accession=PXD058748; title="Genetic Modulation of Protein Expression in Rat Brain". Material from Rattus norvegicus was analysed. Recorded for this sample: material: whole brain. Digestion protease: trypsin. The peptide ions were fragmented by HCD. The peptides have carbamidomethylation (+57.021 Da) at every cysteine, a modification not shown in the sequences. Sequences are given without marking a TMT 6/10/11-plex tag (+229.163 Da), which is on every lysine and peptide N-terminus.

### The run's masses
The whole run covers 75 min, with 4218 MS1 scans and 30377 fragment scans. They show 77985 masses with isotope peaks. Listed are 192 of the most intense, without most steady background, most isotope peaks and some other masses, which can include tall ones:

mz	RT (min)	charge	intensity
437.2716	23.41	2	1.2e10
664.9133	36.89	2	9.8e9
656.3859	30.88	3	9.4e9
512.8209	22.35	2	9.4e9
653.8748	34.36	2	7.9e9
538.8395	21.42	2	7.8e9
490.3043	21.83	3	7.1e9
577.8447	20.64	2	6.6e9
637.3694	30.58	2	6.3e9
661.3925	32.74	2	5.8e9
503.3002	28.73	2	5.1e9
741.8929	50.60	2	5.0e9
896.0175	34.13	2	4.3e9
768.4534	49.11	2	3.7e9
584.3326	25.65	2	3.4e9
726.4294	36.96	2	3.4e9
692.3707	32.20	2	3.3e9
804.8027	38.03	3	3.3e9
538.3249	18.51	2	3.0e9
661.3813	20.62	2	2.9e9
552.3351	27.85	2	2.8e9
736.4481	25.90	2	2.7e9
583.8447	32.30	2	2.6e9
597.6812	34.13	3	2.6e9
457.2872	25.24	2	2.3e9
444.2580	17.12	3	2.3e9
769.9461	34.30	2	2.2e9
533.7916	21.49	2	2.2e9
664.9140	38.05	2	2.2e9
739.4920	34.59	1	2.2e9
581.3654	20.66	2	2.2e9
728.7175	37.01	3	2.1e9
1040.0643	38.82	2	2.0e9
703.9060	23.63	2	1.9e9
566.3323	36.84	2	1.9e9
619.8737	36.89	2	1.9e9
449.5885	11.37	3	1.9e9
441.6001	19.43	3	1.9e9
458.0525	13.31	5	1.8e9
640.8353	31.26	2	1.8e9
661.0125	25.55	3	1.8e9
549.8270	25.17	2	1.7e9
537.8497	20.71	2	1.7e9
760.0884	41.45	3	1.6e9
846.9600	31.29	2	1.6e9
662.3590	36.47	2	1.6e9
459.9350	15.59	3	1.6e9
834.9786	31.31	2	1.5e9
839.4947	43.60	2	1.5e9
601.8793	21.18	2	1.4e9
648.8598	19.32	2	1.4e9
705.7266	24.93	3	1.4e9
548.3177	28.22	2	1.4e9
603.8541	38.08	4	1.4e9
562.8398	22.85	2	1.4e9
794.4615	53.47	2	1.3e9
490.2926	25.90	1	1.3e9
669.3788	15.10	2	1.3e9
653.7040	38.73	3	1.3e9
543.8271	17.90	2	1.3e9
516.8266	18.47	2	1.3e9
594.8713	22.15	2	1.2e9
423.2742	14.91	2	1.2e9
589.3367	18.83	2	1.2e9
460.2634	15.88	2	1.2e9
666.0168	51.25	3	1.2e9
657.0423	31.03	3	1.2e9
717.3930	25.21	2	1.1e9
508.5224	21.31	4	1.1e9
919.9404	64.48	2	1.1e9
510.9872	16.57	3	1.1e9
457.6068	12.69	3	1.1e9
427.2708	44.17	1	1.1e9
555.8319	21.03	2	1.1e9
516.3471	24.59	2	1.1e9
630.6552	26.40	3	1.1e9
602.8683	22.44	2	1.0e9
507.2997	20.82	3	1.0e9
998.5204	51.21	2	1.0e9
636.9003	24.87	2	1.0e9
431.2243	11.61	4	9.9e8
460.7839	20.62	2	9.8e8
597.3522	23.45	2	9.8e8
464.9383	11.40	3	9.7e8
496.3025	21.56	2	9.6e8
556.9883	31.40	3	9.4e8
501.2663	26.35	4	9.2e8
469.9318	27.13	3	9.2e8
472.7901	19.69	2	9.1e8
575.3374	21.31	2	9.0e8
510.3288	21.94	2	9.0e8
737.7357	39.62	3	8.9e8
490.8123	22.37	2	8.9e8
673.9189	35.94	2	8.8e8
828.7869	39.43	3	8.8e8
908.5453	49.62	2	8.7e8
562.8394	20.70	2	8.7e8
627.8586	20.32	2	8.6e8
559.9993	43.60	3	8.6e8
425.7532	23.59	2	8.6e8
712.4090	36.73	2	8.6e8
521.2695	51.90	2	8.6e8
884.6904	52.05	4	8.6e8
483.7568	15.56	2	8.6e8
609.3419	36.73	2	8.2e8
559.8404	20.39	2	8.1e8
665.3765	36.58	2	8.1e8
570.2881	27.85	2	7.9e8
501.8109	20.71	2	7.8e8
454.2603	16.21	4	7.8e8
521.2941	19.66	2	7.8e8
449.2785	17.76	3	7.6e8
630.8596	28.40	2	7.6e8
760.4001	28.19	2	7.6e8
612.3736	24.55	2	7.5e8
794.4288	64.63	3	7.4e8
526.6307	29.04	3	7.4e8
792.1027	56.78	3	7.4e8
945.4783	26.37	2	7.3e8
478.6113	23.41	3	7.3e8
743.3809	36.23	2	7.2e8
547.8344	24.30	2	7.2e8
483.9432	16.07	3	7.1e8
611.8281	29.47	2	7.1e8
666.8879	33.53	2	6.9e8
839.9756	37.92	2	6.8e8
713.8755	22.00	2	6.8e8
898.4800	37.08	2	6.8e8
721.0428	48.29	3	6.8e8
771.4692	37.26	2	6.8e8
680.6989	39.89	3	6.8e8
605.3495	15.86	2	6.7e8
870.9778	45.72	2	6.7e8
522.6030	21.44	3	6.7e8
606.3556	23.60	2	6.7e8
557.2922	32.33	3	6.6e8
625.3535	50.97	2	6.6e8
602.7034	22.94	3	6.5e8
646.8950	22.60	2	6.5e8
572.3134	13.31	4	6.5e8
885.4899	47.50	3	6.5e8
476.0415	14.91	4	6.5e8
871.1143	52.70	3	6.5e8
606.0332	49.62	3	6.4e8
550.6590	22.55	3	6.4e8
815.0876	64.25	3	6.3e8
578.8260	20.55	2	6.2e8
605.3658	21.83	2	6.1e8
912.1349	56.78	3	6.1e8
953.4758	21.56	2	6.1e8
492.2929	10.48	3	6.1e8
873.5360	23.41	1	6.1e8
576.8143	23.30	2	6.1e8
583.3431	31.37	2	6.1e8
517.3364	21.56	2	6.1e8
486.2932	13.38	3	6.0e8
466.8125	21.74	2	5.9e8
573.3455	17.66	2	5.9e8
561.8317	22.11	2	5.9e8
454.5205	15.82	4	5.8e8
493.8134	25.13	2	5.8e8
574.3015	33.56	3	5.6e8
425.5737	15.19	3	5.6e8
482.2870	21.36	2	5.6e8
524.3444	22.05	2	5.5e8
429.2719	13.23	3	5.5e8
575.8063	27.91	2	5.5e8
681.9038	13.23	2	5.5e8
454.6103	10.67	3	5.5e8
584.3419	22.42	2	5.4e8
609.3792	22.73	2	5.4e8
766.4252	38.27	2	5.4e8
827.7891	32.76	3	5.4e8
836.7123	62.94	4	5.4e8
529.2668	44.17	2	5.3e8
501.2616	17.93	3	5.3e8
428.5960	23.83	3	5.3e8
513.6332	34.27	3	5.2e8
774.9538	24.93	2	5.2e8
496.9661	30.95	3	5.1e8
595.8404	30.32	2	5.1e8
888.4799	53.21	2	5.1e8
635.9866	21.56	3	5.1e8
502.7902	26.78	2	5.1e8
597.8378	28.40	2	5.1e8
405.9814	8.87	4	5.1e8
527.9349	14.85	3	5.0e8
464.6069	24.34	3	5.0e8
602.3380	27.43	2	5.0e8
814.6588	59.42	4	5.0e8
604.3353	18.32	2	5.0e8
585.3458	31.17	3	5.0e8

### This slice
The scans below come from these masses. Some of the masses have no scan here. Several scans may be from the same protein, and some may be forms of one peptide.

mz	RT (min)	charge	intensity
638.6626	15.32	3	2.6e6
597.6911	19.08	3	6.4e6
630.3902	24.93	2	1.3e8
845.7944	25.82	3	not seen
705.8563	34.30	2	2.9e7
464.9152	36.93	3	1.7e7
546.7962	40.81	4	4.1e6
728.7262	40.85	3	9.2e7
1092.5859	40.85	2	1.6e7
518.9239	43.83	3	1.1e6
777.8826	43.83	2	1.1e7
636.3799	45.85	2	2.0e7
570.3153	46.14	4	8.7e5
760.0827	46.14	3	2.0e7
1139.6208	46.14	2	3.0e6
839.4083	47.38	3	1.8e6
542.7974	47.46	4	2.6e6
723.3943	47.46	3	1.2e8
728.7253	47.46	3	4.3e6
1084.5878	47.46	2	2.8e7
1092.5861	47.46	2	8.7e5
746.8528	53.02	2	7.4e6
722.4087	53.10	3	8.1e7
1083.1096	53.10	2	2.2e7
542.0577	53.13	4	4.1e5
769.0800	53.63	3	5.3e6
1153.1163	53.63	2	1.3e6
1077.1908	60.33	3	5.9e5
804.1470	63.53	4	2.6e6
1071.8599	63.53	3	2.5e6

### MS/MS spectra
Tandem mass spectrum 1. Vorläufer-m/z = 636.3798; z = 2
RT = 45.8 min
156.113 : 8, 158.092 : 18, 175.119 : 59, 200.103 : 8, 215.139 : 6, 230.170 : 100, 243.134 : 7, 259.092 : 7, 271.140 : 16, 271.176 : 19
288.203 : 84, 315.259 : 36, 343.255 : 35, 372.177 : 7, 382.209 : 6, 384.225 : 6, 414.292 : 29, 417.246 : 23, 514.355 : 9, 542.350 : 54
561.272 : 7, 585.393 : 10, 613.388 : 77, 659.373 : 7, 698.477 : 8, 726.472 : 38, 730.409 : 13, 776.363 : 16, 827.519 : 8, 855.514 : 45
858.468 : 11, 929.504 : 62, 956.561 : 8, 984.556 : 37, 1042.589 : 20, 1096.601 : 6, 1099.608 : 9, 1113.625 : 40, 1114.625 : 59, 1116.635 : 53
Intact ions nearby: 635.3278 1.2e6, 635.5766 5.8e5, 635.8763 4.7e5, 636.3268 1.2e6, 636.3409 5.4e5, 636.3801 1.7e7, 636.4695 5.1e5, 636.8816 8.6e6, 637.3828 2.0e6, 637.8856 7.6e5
Top hit: IAQALEELR (0.99)
Peak assignments:
156.113 : 8 "?", 158.092 : 18 "y1-NH3", 175.119 : 59 "y1", 200.103 : 8 "int(AQ)", 215.139 : 6 "int(LE-CO)", 230.170 : 100 "tag ion", 243.134 : 7 "int(LE)", 259.092 : 7 "int(EE)", 271.140 : 16 "int(AQA)", 271.176 : 19 "y2-NH3"
288.203 : 84 "y2", 315.259 : 36 "a1", 343.255 : 35 "b1", 372.177 : 7 "int(LEE)", 382.209 : 6 "?", 384.225 : 6 "int(AQAL)", 414.292 : 29 "b2", 417.246 : 23 "y3", 514.355 : 9 "a3", 542.350 : 54 "b3"
561.272 : 7 "?", 585.393 : 10 "a4", 613.388 : 77 "b4", 659.373 : 7 "y5", 698.477 : 8 "a5", 726.472 : 38 "b5", 730.409 : 13 "y6", 776.363 : 16 "?", 827.519 : 8 "a6", 855.514 : 45 "b6"
858.468 : 11 "y7", 929.504 : 62 "y8", 956.561 : 8 "a7", 984.556 : 37 "b7", 1042.589 : 20 "?", 1096.601 : 6 "?", 1099.608 : 9 "?", 1113.625 : 40 "?", 1114.625 : 59 "?", 1116.635 : 53 "?"

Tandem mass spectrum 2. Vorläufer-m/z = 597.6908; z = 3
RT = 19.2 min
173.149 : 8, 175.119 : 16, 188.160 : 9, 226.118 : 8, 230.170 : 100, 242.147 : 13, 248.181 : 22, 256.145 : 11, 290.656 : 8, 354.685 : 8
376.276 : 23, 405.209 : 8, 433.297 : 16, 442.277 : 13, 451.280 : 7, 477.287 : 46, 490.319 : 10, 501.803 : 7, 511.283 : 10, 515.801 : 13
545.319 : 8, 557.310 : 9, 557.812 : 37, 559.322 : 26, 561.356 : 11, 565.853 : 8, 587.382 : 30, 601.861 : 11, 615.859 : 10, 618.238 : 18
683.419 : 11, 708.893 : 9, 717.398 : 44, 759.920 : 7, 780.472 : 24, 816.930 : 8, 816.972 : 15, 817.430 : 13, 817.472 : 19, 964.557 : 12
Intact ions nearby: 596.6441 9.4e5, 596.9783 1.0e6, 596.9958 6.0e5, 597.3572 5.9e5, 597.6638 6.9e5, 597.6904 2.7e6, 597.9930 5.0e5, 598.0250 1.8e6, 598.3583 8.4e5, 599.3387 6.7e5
Top hit: ANKEESLANK (0.99)
Peak assignments:
173.149 : 8 "?", 175.119 : 16 "?", 188.160 : 9 "?", 226.118 : 8 "?", 230.170 : 100 "tag ion", 242.147 : 13 "?", 248.181 : 22 "?", 256.145 : 11 "?", 290.656 : 8 "?", 354.685 : 8 "?"
376.276 : 23 "y1", 405.209 : 8 "?", 433.297 : 16 "?", 442.277 : 13 "b4-H2O++", 451.280 : 7 "b4++", 477.287 : 46 "?", 490.319 : 10 "y2", 501.803 : 7 "?", 511.283 : 10 "?", 515.801 : 13 "b5++"
545.319 : 8 "?", 557.310 : 9 "?", 557.812 : 37 "?", 559.322 : 26 "b6++", 561.356 : 11 "y3", 565.853 : 8 "?", 587.382 : 30 "?", 601.861 : 11 "?", 615.859 : 10 "b7++", 618.238 : 18 "?"
683.419 : 11 "?", 708.893 : 9 "?", 717.398 : 44 "?", 759.920 : 7 "?", 780.472 : 24 "?", 816.930 : 8 "?", 816.972 : 15 "?", 817.430 : 13 "?", 817.472 : 19 "?", 964.557 : 12 "?"

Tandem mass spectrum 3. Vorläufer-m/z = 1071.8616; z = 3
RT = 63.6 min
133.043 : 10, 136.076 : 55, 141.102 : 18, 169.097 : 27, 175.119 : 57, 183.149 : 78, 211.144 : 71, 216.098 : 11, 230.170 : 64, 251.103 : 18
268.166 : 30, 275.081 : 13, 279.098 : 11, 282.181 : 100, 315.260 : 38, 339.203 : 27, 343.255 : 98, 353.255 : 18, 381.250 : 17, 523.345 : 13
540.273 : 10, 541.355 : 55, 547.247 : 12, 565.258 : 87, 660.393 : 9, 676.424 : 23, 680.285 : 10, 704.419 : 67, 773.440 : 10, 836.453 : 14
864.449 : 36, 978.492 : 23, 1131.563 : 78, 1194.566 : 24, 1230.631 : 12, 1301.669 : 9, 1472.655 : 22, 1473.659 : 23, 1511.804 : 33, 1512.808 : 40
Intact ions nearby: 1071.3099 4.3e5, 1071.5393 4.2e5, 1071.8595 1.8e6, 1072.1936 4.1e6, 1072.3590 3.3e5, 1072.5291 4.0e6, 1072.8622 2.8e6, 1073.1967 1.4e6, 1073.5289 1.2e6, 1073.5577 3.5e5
Top hit: LPTYCNTDYDMVPLAVPAVALDSSTDR (0.99)
Peak assignments:
133.043 : 10 "imm(C(cam))", 136.076 : 55 "imm(Y)", 141.102 : 18 "int(PA-CO)", 169.097 : 27 "int(PA)", 175.119 : 57 "y1", 183.149 : 78 "int(PL-CO)", 211.144 : 71 "int(PL)", 216.098 : 11 "int(NT)", 230.170 : 64 "tag ion", 251.103 : 18 "int(DY-CO)"
268.166 : 30 "int(AVP)", 275.081 : 13 "int(CN)", 279.098 : 11 "int(DY)", 282.181 : 100 "int(PLA)", 315.260 : 38 "a1", 339.203 : 27 "int(AVPA)", 343.255 : 98 "b1", 353.255 : 18 "?", 381.250 : 17 "int(VPLA)", 523.345 : 13 "b3-H2O"
540.273 : 10 "?", 541.355 : 55 "b3", 547.247 : 12 "y5-H2O", 565.258 : 87 "y5", 660.393 : 9 "?", 676.424 : 23 "a4", 680.285 : 10 "y6", 704.419 : 67 "b4", 773.440 : 10 "?", 836.453 : 14 "a5"
864.449 : 36 "b5", 978.492 : 23 "b6", 1131.563 : 78 "y11", 1194.566 : 24 "b8", 1230.631 : 12 "y12", 1301.669 : 9 "y13", 1472.655 : 22 "b10", 1473.659 : 23 "b10 isotope", 1511.804 : 33 "y15", 1512.808 : 40 "y15 isotope"

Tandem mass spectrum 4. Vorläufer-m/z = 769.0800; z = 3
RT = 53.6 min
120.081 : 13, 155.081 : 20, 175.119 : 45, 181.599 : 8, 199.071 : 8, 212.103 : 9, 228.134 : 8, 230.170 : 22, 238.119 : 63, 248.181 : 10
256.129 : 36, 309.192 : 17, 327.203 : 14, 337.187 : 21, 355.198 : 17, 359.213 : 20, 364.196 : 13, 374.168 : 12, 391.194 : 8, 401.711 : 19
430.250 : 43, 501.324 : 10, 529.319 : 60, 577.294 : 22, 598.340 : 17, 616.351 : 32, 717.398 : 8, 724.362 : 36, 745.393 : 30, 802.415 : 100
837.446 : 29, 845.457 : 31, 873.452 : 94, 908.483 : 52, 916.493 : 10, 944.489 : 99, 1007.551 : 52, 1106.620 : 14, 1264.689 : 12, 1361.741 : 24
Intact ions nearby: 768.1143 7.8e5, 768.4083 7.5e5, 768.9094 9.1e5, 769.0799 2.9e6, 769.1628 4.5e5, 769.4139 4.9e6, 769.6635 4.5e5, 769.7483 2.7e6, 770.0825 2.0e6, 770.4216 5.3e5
Top hit: EAVSEGAAPGTVVALFSVTDR (0.99)
Peak assignments:
120.081 : 13 "imm(F)", 155.081 : 20 "int(PG)", 175.119 : 45 "y1", 181.599 : 8 "?", 199.071 : 8 "?", 212.103 : 9 "?", 228.134 : 8 "?", 230.170 : 22 "tag ion", 238.119 : 63 "int(PGT-H2O)", 248.181 : 10 "?"
256.129 : 36 "int(PGT)", 309.192 : 17 "?", 327.203 : 14 "?", 337.187 : 21 "?", 355.198 : 17 "int(PGTV)", 359.213 : 20 "b1", 364.196 : 13 "?", 374.168 : 12 "y3-NH3", 391.194 : 8 "y3", 401.711 : 19 "?"
430.250 : 43 "b2", 501.324 : 10 "a3", 529.319 : 60 "b3", 577.294 : 22 "y5", 598.340 : 17 "b4-H2O", 616.351 : 32 "b4", 717.398 : 8 "a5", 724.362 : 36 "y6", 745.393 : 30 "b5", 802.415 : 100 "b6"
837.446 : 29 "y7", 845.457 : 31 "a7", 873.452 : 94 "b7", 908.483 : 52 "y8", 916.493 : 10 "a8", 944.489 : 99 "b8", 1007.551 : 52 "y9", 1106.620 : 14 "y10", 1264.689 : 12 "y12", 1361.741 : 24 "y13"

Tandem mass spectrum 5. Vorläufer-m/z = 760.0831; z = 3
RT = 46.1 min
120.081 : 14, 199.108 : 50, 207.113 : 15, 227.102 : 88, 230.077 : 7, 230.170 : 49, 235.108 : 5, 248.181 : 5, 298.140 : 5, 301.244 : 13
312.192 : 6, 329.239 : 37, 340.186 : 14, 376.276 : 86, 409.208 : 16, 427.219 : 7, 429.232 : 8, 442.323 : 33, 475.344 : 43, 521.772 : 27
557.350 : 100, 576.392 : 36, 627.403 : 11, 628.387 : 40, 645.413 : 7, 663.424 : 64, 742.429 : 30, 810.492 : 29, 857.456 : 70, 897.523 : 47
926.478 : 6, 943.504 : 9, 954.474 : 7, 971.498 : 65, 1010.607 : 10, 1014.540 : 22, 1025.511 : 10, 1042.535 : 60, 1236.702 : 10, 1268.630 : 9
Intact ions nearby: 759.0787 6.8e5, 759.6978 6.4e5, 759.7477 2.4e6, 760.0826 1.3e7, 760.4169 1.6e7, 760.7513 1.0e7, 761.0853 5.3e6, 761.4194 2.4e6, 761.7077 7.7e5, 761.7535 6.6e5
Top hit: VLDANDNAPEISFSTVK (0.99)
Peak assignments:
120.081 : 14 "imm(F)", 199.108 : 50 "int(PE-CO)", 207.113 : 15 "int(SF-CO)", 227.102 : 88 "int(PE)", 230.077 : 7 "int(ND)", 230.170 : 49 "tag ion", 235.108 : 5 "int(SF)", 248.181 : 5 "?", 298.140 : 5 "int(APE)", 301.244 : 13 "a1"
312.192 : 6 "?", 329.239 : 37 "b1", 340.186 : 14 "int(PEI)", 376.276 : 86 "y1", 409.208 : 16 "?", 427.219 : 7 "int(PEIS)", 429.232 : 8 "?", 442.323 : 33 "b2", 475.344 : 43 "y2", 521.772 : 27 "?"
557.350 : 100 "b3", 576.392 : 36 "y3", 627.403 : 11 "?", 628.387 : 40 "b4", 645.413 : 7 "y4-H2O", 663.424 : 64 "y4", 742.429 : 30 "b5", 810.492 : 29 "y5", 857.456 : 70 "b6", 897.523 : 47 "y6"
926.478 : 6 "?", 943.504 : 9 "a7", 954.474 : 7 "b7-NH3", 971.498 : 65 "b7", 1010.607 : 10 "y7", 1014.540 : 22 "a8", 1025.511 : 10 "b8-NH3", 1042.535 : 60 "b8", 1236.702 : 10 "y9", 1268.630 : 9 "b10"

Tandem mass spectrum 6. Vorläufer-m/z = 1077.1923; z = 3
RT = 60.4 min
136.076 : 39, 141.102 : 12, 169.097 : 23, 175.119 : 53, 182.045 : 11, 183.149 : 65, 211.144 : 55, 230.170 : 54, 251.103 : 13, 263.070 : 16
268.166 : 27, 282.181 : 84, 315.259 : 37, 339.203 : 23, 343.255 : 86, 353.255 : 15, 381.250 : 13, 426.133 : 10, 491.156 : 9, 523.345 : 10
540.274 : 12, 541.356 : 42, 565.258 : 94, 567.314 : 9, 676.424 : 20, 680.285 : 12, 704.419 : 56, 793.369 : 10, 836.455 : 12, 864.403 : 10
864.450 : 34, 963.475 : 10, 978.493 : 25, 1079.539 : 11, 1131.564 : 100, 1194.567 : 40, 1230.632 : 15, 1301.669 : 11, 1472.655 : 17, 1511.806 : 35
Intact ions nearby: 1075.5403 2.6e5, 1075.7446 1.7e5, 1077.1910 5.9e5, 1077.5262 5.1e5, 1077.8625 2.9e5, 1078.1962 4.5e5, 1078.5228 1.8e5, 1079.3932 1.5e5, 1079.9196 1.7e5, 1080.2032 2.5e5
Against scan 3, this peptide measures about 15.99 Da heavier. Shared peaks include that scan's b10, y1, y5, y6, y11, y12, y13 and y15.
Top hit: LPTYCNTDYDM(ox)VPLAVPAVALDSSTDR (0.99)
Peak assignments:
136.076 : 39 "imm(Y)", 141.102 : 12 "int(PA-CO)", 169.097 : 23 "int(PA)", 175.119 : 53 "y1", 182.045 : 11 "?", 183.149 : 65 "int(PL-CO)", 211.144 : 55 "int(PL)", 230.170 : 54 "tag ion", 251.103 : 13 "?", 263.070 : 16 "int(DM(ox))"
268.166 : 27 "int(AVP)", 282.181 : 84 "int(PLA)", 315.259 : 37 "a1", 339.203 : 23 "int(AVPA)", 343.255 : 86 "b1", 353.255 : 15 "?", 381.250 : 13 "int(VPLA)", 426.133 : 10 "int(YDM(ox))", 491.156 : 9 "int(CNTD)", 523.345 : 10 "b3-H2O"
540.274 : 12 "?", 541.356 : 42 "b3", 565.258 : 94 "y5", 567.314 : 9 "int(PAVALD)", 676.424 : 20 "a4", 680.285 : 12 "y6", 704.419 : 56 "b4", 793.369 : 10 "y7", 836.455 : 12 "a5", 864.403 : 10 "y8"
864.450 : 34 "b5", 963.475 : 10 "y9", 978.493 : 25 "b6", 1079.539 : 11 "b7", 1131.564 : 100 "y11", 1194.567 : 40 "b8", 1230.632 : 15 "y12", 1301.669 : 11 "y13", 1472.655 : 17 "b10", 1511.806 : 35 "y15"

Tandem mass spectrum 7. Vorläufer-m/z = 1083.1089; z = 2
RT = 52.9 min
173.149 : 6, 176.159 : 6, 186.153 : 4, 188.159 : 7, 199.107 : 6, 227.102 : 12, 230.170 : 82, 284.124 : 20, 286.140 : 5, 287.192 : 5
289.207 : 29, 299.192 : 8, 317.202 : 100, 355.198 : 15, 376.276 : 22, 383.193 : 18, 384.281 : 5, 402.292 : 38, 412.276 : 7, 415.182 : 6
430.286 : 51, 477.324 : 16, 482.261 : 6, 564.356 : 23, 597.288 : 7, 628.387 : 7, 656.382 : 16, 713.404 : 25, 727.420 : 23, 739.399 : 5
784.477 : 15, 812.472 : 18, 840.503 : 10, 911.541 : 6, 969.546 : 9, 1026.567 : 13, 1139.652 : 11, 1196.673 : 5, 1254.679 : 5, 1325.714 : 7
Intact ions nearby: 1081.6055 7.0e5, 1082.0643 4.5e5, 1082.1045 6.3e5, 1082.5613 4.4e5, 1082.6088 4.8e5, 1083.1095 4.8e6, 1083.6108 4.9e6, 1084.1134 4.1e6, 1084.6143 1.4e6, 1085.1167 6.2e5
Top hit: SLPEGVVDGIEIYSTK (0.99)
Peak assignments:
173.149 : 6 "?", 176.159 : 6 "?", 186.153 : 4 "?", 188.159 : 7 "?", 199.107 : 6 "int(PE-CO)", 227.102 : 12 "int(PE)", 230.170 : 82 "tag ion", 284.124 : 20 "int(PEG)", 286.140 : 5 "int(EGV)", 287.192 : 5 "?"
289.207 : 29 "a1", 299.192 : 8 "?", 317.202 : 100 "b1", 355.198 : 15 "?", 376.276 : 22 "y1", 383.193 : 18 "int(PEGV)", 384.281 : 5 "?", 402.292 : 38 "a2", 412.276 : 7 "b2-H2O", 415.182 : 6 "int(DGIE)"
430.286 : 51 "b2", 477.324 : 16 "y2", 482.261 : 6 "int(PEGVV)", 564.356 : 23 "y3", 597.288 : 7 "int(PEGVVD)", 628.387 : 7 "a4", 656.382 : 16 "b4", 713.404 : 25 "b5", 727.420 : 23 "y4", 739.399 : 5 "?"
784.477 : 15 "a6", 812.472 : 18 "b6", 840.503 : 10 "y5", 911.541 : 6 "b7", 969.546 : 9 "y6", 1026.567 : 13 "b8", 1139.652 : 11 "y8", 1196.673 : 5 "b10", 1254.679 : 5 "y9", 1325.714 : 7 "b11"

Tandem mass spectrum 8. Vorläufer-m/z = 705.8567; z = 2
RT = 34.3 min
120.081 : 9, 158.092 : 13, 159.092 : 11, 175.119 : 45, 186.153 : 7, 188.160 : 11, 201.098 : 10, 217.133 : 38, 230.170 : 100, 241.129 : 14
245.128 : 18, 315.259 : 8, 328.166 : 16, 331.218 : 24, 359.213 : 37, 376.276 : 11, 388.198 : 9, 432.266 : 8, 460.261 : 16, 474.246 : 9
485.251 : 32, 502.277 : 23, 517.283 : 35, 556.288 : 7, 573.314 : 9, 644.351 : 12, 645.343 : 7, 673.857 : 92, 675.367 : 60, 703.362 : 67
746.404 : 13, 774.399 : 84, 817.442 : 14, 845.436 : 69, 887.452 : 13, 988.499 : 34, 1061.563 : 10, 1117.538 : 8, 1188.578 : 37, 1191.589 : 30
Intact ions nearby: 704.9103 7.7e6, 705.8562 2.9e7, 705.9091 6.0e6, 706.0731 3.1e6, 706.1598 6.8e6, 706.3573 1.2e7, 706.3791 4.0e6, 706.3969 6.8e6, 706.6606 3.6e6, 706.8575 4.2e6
Top hit: ETGWAAPFM(ox)R (0.99)
Peak assignments:
120.081 : 9 "imm(F)", 158.092 : 13 "y1-NH3", 159.092 : 11 "imm(W)", 175.119 : 45 "y1", 186.153 : 7 "?", 188.160 : 11 "?", 201.098 : 10 "?", 217.133 : 38 "?", 230.170 : 100 "tag ion", 241.129 : 14 "?"
245.128 : 18 "?", 315.259 : 8 "?", 328.166 : 16 "?", 331.218 : 24 "a1", 359.213 : 37 "b1", 376.276 : 11 "?", 388.198 : 9 "?", 432.266 : 8 "a2", 460.261 : 16 "b2", 474.246 : 9 "?"
485.251 : 32 "?", 502.277 : 23 "y4-CH4SO", 517.283 : 35 "b3", 556.288 : 7 "?", 573.314 : 9 "y5-CH4SO", 644.351 : 12 "y6-CH4SO", 645.343 : 7 "?", 673.857 : 92 "precursor-CH4SO++", 675.367 : 60 "a4", 703.362 : 67 "b4"
746.404 : 13 "a5", 774.399 : 84 "b5", 817.442 : 14 "a6", 845.436 : 69 "b6", 887.452 : 13 "y8-CH4SO", 988.499 : 34 "y9-CH4SO", 1061.563 : 10 "?", 1117.538 : 8 "?", 1188.578 : 37 "?", 1191.589 : 30 "?"

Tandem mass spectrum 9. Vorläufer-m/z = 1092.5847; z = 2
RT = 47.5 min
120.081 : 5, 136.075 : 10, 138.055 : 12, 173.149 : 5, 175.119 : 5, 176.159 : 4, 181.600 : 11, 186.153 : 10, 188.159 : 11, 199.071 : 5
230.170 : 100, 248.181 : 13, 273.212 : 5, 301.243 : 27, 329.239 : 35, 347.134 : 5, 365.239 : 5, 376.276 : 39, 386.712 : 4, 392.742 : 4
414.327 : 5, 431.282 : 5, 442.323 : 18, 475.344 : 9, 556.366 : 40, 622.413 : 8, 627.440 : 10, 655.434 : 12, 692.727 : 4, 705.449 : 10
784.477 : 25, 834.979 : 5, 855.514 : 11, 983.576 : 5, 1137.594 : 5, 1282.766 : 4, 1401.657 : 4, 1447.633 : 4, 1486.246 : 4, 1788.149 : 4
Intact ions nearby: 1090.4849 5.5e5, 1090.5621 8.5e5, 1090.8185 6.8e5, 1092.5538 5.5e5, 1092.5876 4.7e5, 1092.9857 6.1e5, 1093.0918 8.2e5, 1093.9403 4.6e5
Top hit: VLNVEAQSTDEM(ox)FVK (0.99)
Peak assignments:
120.081 : 5 "imm(F)", 136.075 : 10 "?", 138.055 : 12 "?", 173.149 : 5 "?", 175.119 : 5 "?", 176.159 : 4 "?", 181.600 : 11 "?", 186.153 : 10 "?", 188.159 : 11 "?", 199.071 : 5 "?"
230.170 : 100 "tag ion", 248.181 : 13 "?", 273.212 : 5 "?", 301.243 : 27 "a1", 329.239 : 35 "b1", 347.134 : 5 "?", 365.239 : 5 "?", 376.276 : 39 "y1", 386.712 : 4 "?", 392.742 : 4 "?"
414.327 : 5 "a2", 431.282 : 5 "?", 442.323 : 18 "b2", 475.344 : 9 "y2", 556.366 : 40 "b3", 622.413 : 8 "y3", 627.440 : 10 "a4", 655.434 : 12 "b4", 692.727 : 4 "?", 705.449 : 10 "y4-CH4SO"
784.477 : 25 "b5", 834.979 : 5 "?", 855.514 : 11 "b6", 983.576 : 5 "b7", 1137.594 : 5 "y8-CH4SO", 1282.766 : 4 "?", 1401.657 : 4 "?", 1447.633 : 4 "?", 1486.246 : 4 "?", 1788.149 : 4 "?"

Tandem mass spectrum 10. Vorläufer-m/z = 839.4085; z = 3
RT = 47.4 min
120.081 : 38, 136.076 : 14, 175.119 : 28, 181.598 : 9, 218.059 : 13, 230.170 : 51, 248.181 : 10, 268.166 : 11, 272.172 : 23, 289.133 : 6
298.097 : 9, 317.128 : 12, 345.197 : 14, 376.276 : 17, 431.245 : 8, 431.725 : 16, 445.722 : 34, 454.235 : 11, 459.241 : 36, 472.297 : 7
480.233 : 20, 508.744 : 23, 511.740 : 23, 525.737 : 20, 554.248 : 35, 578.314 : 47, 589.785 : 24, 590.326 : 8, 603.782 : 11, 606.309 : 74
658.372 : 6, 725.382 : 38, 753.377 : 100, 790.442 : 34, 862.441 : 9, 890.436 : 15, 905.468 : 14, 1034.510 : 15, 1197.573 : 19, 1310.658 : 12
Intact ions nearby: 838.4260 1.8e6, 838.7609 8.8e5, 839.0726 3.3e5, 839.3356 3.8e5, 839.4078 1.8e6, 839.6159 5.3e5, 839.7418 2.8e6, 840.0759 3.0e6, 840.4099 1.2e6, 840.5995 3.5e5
Top hit: DNFFHCGVLYEDSLSSQIR (0.99)
Peak assignments:
120.081 : 38 "imm(F)", 136.076 : 14 "imm(Y)", 175.119 : 28 "y1", 181.598 : 9 "?", 218.059 : 13 "int(CG)", 230.170 : 51 "tag ion", 248.181 : 10 "?", 268.166 : 11 "?", 272.172 : 23 "?", 289.133 : 6 "?"
298.097 : 9 "int(HC)", 317.128 : 12 "int(CGV)", 345.197 : 14 "b1", 376.276 : 17 "?", 431.245 : 8 "a2", 431.725 : 16 "?", 445.722 : 34 "b5++", 454.235 : 11 "?", 459.241 : 36 "b2", 472.297 : 7 "?"
480.233 : 20 "?", 508.744 : 23 "?", 511.740 : 23 "?", 525.737 : 20 "b6++", 554.248 : 35 "b7++", 578.314 : 47 "a3", 589.785 : 24 "?", 590.326 : 8 "y5", 603.782 : 11 "b8++", 606.309 : 74 "b3"
658.372 : 6 "?", 725.382 : 38 "a4", 753.377 : 100 "b4", 790.442 : 34 "y7", 862.441 : 9 "a5", 890.436 : 15 "b5", 905.468 : 14 "y8", 1034.510 : 15 "y9", 1197.573 : 19 "y10", 1310.658 : 12 "y11"

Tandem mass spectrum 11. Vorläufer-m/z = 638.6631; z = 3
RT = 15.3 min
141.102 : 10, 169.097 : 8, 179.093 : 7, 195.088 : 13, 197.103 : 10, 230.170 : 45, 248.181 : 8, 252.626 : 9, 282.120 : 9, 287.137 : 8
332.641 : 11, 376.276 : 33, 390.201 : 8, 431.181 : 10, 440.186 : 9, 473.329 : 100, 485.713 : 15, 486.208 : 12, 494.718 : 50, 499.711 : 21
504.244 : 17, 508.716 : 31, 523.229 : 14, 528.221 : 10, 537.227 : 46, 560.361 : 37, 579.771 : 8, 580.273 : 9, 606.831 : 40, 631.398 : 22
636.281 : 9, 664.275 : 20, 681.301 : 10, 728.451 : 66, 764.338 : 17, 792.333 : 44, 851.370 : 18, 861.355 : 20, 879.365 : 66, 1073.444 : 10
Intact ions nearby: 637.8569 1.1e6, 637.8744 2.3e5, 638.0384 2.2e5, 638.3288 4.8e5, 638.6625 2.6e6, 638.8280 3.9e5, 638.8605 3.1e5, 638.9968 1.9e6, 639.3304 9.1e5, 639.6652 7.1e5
Top hit: CNCQSHGIPASPK (0.99)
Peak assignments:
141.102 : 10 "int(PA-CO)", 169.097 : 8 "int(PA)", 179.093 : 7 "?", 195.088 : 13 "int(HG)", 197.103 : 10 "?", 230.170 : 45 "tag ion", 248.181 : 8 "?", 252.626 : 9 "?", 282.120 : 9 "int(SHG)", 287.137 : 8 "?"
332.641 : 11 "?", 376.276 : 33 "y1", 390.201 : 8 "b1", 431.181 : 10 "?", 440.186 : 9 "?", 473.329 : 100 "y2", 485.713 : 15 "?", 486.208 : 12 "?", 494.718 : 50 "?", 499.711 : 21 "b6-H2O++"
504.244 : 17 "b2", 508.716 : 31 "b6++", 523.229 : 14 "?", 528.221 : 10 "b7-H2O++", 537.227 : 46 "b7++", 560.361 : 37 "y3", 579.771 : 8 "?", 580.273 : 9 "?", 606.831 : 40 "?", 631.398 : 22 "y4"
636.281 : 9 "a3", 664.275 : 20 "b3", 681.301 : 10 "?", 728.451 : 66 "y5", 764.338 : 17 "a4", 792.333 : 44 "b4", 851.370 : 18 "a5", 861.355 : 20 "b5-H2O", 879.365 : 66 "b5", 1073.444 : 10 "b7"

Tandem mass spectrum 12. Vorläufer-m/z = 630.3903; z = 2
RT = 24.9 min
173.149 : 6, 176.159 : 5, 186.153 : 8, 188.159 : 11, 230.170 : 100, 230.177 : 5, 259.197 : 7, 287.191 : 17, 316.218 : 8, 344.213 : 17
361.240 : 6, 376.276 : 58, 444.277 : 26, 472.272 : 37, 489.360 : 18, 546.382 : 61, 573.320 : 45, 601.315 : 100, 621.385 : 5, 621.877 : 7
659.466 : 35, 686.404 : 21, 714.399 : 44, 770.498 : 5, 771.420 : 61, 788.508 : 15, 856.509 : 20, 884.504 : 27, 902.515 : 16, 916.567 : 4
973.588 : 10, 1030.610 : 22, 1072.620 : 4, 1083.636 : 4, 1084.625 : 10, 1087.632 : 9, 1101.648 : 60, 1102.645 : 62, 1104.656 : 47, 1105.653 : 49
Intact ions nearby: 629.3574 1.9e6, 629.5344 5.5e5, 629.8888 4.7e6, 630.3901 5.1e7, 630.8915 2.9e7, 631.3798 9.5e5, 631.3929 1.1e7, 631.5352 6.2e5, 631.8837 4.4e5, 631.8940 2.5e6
Top hit: GGQELGLK (0.99)
Peak assignments:
173.149 : 6 "?", 176.159 : 5 "?", 186.153 : 8 "?", 188.159 : 11 "?", 230.170 : 100 "tag ion", 230.177 : 5 "?", 259.197 : 7 "a1", 287.191 : 17 "b1", 316.218 : 8 "a2", 344.213 : 17 "b2"
361.240 : 6 "?", 376.276 : 58 "y1", 444.277 : 26 "a3", 472.272 : 37 "b3", 489.360 : 18 "y2", 546.382 : 61 "y3", 573.320 : 45 "a4", 601.315 : 100 "b4", 621.385 : 5 "precursor-H2O++", 621.877 : 7 "precursor-NH3++"
659.466 : 35 "y4", 686.404 : 21 "a5", 714.399 : 44 "b5", 770.498 : 5 "y5-H2O", 771.420 : 61 "b6", 788.508 : 15 "y5", 856.509 : 20 "a7", 884.504 : 27 "b7", 902.515 : 16 "?", 916.567 : 4 "y6"
973.588 : 10 "y7", 1030.610 : 22 "?", 1072.620 : 4 "?", 1083.636 : 4 "?", 1084.625 : 10 "?", 1087.632 : 9 "?", 1101.648 : 60 "?", 1102.645 : 62 "?", 1104.656 : 47 "?", 1105.653 : 49 "?"

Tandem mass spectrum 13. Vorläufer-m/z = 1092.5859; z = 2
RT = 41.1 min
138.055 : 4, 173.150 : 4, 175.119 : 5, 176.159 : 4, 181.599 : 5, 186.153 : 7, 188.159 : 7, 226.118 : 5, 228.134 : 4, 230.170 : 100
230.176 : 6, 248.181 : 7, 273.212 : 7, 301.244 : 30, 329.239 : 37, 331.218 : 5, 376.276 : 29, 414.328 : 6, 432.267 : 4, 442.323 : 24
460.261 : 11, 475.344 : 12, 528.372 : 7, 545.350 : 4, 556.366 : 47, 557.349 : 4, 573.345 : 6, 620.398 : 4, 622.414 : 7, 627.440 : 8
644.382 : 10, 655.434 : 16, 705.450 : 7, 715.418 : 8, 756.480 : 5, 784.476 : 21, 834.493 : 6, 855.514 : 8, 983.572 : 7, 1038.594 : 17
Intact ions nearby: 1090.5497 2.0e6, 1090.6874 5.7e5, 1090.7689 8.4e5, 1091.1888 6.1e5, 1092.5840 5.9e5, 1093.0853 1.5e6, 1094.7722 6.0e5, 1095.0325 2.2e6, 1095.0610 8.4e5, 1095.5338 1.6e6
The same precursor as scan 9, but 6 min earlier. The peaks in common include scan 9's b3, b4, b5, b6, b7, y1, y2 and y3.
Top hit: VLNVEAQSTDEM(ox)FVK (0.99)
Peak assignments:
138.055 : 4 "?", 173.150 : 4 "?", 175.119 : 5 "?", 176.159 : 4 "?", 181.599 : 5 "?", 186.153 : 7 "?", 188.159 : 7 "?", 226.118 : 5 "?", 228.134 : 4 "int(LN)", 230.170 : 100 "tag ion"
230.176 : 6 "?", 248.181 : 7 "?", 273.212 : 7 "?", 301.244 : 30 "a1", 329.239 : 37 "b1", 331.218 : 5 "?", 376.276 : 29 "y1", 414.328 : 6 "a2", 432.267 : 4 "?", 442.323 : 24 "b2"
460.261 : 11 "?", 475.344 : 12 "y2", 528.372 : 7 "a3", 545.350 : 4 "?", 556.366 : 47 "b3", 557.349 : 4 "?", 573.345 : 6 "?", 620.398 : 4 "?", 622.414 : 7 "y3", 627.440 : 8 "a4"
644.382 : 10 "?", 655.434 : 16 "b4", 705.450 : 7 "y4-CH4SO", 715.418 : 8 "?", 756.480 : 5 "a5", 784.476 : 21 "b5", 834.493 : 6 "y5-CH4SO", 855.514 : 8 "b6", 983.572 : 7 "b7", 1038.594 : 17 "?"

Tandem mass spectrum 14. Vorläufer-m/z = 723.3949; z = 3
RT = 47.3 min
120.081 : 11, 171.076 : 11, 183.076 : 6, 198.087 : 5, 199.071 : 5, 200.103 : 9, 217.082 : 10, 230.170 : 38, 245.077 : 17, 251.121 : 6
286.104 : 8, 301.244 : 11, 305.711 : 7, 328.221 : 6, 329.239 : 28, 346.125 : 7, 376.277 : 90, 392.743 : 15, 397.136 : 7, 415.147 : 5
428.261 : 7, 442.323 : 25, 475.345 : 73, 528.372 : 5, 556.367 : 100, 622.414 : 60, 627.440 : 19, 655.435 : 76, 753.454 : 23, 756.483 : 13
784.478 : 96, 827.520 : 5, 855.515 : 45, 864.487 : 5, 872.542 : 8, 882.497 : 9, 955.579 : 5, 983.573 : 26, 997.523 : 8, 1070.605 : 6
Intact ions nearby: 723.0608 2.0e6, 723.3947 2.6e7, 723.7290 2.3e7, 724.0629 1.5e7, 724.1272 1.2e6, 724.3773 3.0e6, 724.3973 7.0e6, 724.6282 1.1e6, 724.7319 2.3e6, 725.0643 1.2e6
Compared with scan 9, the neutral mass is about 15.99 Da lighter. The peaks in common include scan 9's b3, b4, b5, b6, b7, y1, y2 and y3.
Top hit: VLNVEAQSTDEMFVK (0.99)
Peak assignments:
120.081 : 11 "imm(F)", 171.076 : 11 "?", 183.076 : 6 "?", 198.087 : 5 "?", 199.071 : 5 "int(TD-H2O)", 200.103 : 9 "int(AQ)", 217.082 : 10 "int(TD)", 230.170 : 38 "tag ion", 245.077 : 17 "int(DE)", 251.121 : 6 "?"
286.104 : 8 "?", 301.244 : 11 "a1", 305.711 : 7 "?", 328.221 : 6 "?", 329.239 : 28 "b1", 346.125 : 7 "int(TDE)", 376.277 : 90 "y1", 392.743 : 15 "?", 397.136 : 7 "?", 415.147 : 5 "?"
428.261 : 7 "?", 442.323 : 25 "b2", 475.345 : 73 "y2", 528.372 : 5 "a3", 556.367 : 100 "b3", 622.414 : 60 "y3", 627.440 : 19 "a4", 655.435 : 76 "b4", 753.454 : 23 "y4", 756.483 : 13 "a5"
784.478 : 96 "b5", 827.520 : 5 "a6", 855.515 : 45 "b6", 864.487 : 5 "y5-H2O", 872.542 : 8 "?", 882.497 : 9 "y5", 955.579 : 5 "a7", 983.573 : 26 "b7", 997.523 : 8 "y6", 1070.605 : 6 "b8"

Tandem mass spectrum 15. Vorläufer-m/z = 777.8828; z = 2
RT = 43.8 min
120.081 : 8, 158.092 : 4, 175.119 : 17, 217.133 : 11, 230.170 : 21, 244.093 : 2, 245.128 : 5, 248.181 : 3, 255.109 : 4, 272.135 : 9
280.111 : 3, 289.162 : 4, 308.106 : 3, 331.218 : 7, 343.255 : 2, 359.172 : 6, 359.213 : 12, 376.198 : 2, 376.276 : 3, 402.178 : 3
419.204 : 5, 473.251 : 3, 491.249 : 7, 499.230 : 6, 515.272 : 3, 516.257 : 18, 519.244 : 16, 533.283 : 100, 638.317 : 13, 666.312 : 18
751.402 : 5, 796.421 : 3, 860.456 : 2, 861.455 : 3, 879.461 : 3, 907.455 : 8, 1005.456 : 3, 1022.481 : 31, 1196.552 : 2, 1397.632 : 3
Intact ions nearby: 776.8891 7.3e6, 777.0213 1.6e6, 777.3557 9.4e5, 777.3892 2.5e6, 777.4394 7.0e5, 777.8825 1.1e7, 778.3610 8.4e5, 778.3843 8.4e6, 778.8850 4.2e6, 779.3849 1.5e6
Top hit: ECFLQDPFNR (0.99)
Peak assignments:
120.081 : 8 "imm(F)", 158.092 : 4 "y1-NH3", 175.119 : 17 "y1", 217.133 : 11 "int(PF-CO)", 230.170 : 21 "tag ion", 244.093 : 2 "int(QD)", 245.128 : 5 "int(PF)", 248.181 : 3 "?", 255.109 : 4 "?", 272.135 : 9 "y2-NH3"
280.111 : 3 "int(CF-CO)", 289.162 : 4 "y2", 308.106 : 3 "int(CF)", 331.218 : 7 "a1", 343.255 : 2 "?", 359.172 : 6 "int(PFN)", 359.213 : 12 "b1", 376.198 : 2 "?", 376.276 : 3 "?", 402.178 : 3 "?"
419.204 : 5 "y3-NH3", 473.251 : 3 "?", 491.249 : 7 "a2", 499.230 : 6 "?", 515.272 : 3 "y4-H2O", 516.257 : 18 "y4-NH3", 519.244 : 16 "b2", 533.283 : 100 "y4", 638.317 : 13 "a3", 666.312 : 18 "b3"
751.402 : 5 "?", 796.421 : 3 "?", 860.456 : 2 "?", 861.455 : 3 "?", 879.461 : 3 "a5", 907.455 : 8 "b5", 1005.456 : 3 "b6-NH3", 1022.481 : 31 "b6", 1196.552 : 2 "y9", 1397.632 : 3 "?"

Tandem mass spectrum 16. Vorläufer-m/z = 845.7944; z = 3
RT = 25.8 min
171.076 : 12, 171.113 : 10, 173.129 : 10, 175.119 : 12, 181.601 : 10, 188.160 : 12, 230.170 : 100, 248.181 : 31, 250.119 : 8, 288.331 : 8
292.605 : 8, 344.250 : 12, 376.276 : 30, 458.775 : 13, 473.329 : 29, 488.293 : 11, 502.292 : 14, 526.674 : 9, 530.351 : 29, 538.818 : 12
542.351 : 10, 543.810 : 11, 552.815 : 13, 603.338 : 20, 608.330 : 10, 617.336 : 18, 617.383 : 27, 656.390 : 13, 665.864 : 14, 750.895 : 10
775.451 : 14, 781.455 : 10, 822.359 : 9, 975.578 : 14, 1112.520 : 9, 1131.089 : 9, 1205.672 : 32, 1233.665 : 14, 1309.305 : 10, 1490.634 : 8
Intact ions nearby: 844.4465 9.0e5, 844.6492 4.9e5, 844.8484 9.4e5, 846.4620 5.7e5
Top hit: RLSSVSGSTEPTSLEGTSGPK (0.99)
Peak assignments:
171.076 : 12 "?", 171.113 : 10 "?", 173.129 : 10 "?", 175.119 : 12 "?", 181.601 : 10 "?", 188.160 : 12 "?", 230.170 : 100 "tag ion", 248.181 : 31 "?", 250.119 : 8 "?", 288.331 : 8 "?"
292.605 : 8 "?", 344.250 : 12 "?", 376.276 : 30 "y1", 458.775 : 13 "b7++", 473.329 : 29 "y2", 488.293 : 11 "?", 502.292 : 14 "b8++", 526.674 : 9 "?", 530.351 : 29 "y3", 538.818 : 12 "?"
542.351 : 10 "?", 543.810 : 11 "b9-H2O++", 552.815 : 13 "b9++", 603.338 : 20 "y10++", 608.330 : 10 "b10-H2O++", 617.336 : 18 "b10++", 617.383 : 27 "y4", 656.390 : 13 "b4-NH3", 665.864 : 14 "b11++", 750.895 : 10 "b13-H2O++"
775.451 : 14 "y6", 781.455 : 10 "?", 822.359 : 9 "?", 975.578 : 14 "?", 1112.520 : 9 "?", 1131.089 : 9 "?", 1205.672 : 32 "a10", 1233.665 : 14 "b10", 1309.305 : 10 "?", 1490.634 : 8 "?"

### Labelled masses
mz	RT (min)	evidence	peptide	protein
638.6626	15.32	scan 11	CNCQSHGIPASPK	Itgb1
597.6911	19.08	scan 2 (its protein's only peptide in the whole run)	ANKEESLANK	Macf1 (rests on one peptide)
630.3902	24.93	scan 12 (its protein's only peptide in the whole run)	GGQELGLK	Lcmt1 (rests on one peptide)
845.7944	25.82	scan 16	RLSSVSGSTEPTSLEGTSGPK	Caskin2
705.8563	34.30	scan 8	ETGWAAPFM(ox)R	Syp
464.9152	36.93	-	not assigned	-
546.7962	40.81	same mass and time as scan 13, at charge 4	VLNVEAQSTDEM(ox)FVK	Cd47 (or a close relative)
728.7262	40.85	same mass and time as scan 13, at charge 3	VLNVEAQSTDEM(ox)FVK	Cd47 (or a close relative)
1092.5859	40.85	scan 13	VLNVEAQSTDEM(ox)FVK	Cd47 (or a close relative)
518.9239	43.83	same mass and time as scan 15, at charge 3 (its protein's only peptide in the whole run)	ECFLQDPFNR	Mipep (rests on one peptide)
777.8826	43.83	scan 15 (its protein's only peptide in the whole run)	ECFLQDPFNR	Mipep (rests on one peptide)
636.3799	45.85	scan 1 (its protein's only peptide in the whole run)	IAQALEELR	Lmnb2 (rests on one peptide)
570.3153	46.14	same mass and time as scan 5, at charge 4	VLDANDNAPEISFSTVK	Pcdh10
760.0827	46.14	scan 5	VLDANDNAPEISFSTVK	Pcdh10
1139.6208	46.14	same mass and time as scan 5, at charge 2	VLDANDNAPEISFSTVK	Pcdh10
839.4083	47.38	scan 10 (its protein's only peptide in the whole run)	DNFFHCGVLYEDSLSSQIR	Itm2c (rests on one peptide)
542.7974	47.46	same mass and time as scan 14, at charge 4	VLNVEAQSTDEMFVK	Cd47 (or a close relative)
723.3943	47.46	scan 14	VLNVEAQSTDEMFVK	Cd47 (or a close relative)
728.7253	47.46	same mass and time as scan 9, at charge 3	VLNVEAQSTDEM(ox)FVK	Cd47 (or a close relative)
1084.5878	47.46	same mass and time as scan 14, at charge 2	VLNVEAQSTDEMFVK	Cd47 (or a close relative)
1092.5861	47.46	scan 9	VLNVEAQSTDEM(ox)FVK	Cd47 (or a close relative)
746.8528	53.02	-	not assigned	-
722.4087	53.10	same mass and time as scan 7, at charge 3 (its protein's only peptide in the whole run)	SLPEGVVDGIEIYSTK	Itih3 (rests on one peptide)
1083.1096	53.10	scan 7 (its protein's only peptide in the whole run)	SLPEGVVDGIEIYSTK	Itih3 (rests on one peptide)
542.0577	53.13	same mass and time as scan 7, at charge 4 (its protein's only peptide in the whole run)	SLPEGVVDGIEIYSTK	Itih3 (rests on one peptide)
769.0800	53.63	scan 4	EAVSEGAAPGTVVALFSVTDR	Pcdh10
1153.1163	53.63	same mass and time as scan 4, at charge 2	EAVSEGAAPGTVVALFSVTDR	Pcdh10
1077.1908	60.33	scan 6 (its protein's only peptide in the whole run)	LPTYCNTDYDM(ox)VPLAVPAVALDSSTDR	A1i3 (rests on one peptide)
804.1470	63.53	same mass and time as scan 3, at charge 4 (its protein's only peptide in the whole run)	LPTYCNTDYDMVPLAVPAVALDSSTDR	A1i3 (rests on one peptide)
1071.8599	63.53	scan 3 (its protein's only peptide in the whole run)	LPTYCNTDYDMVPLAVPAVALDSSTDR	A1i3 (rests on one peptide)

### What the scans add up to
- Scans 4 and 5: 2 peptides of Protocadherin 10 (Pcdh10, D3ZRX7). These scans cover residues 348-385 of its 1088 residues.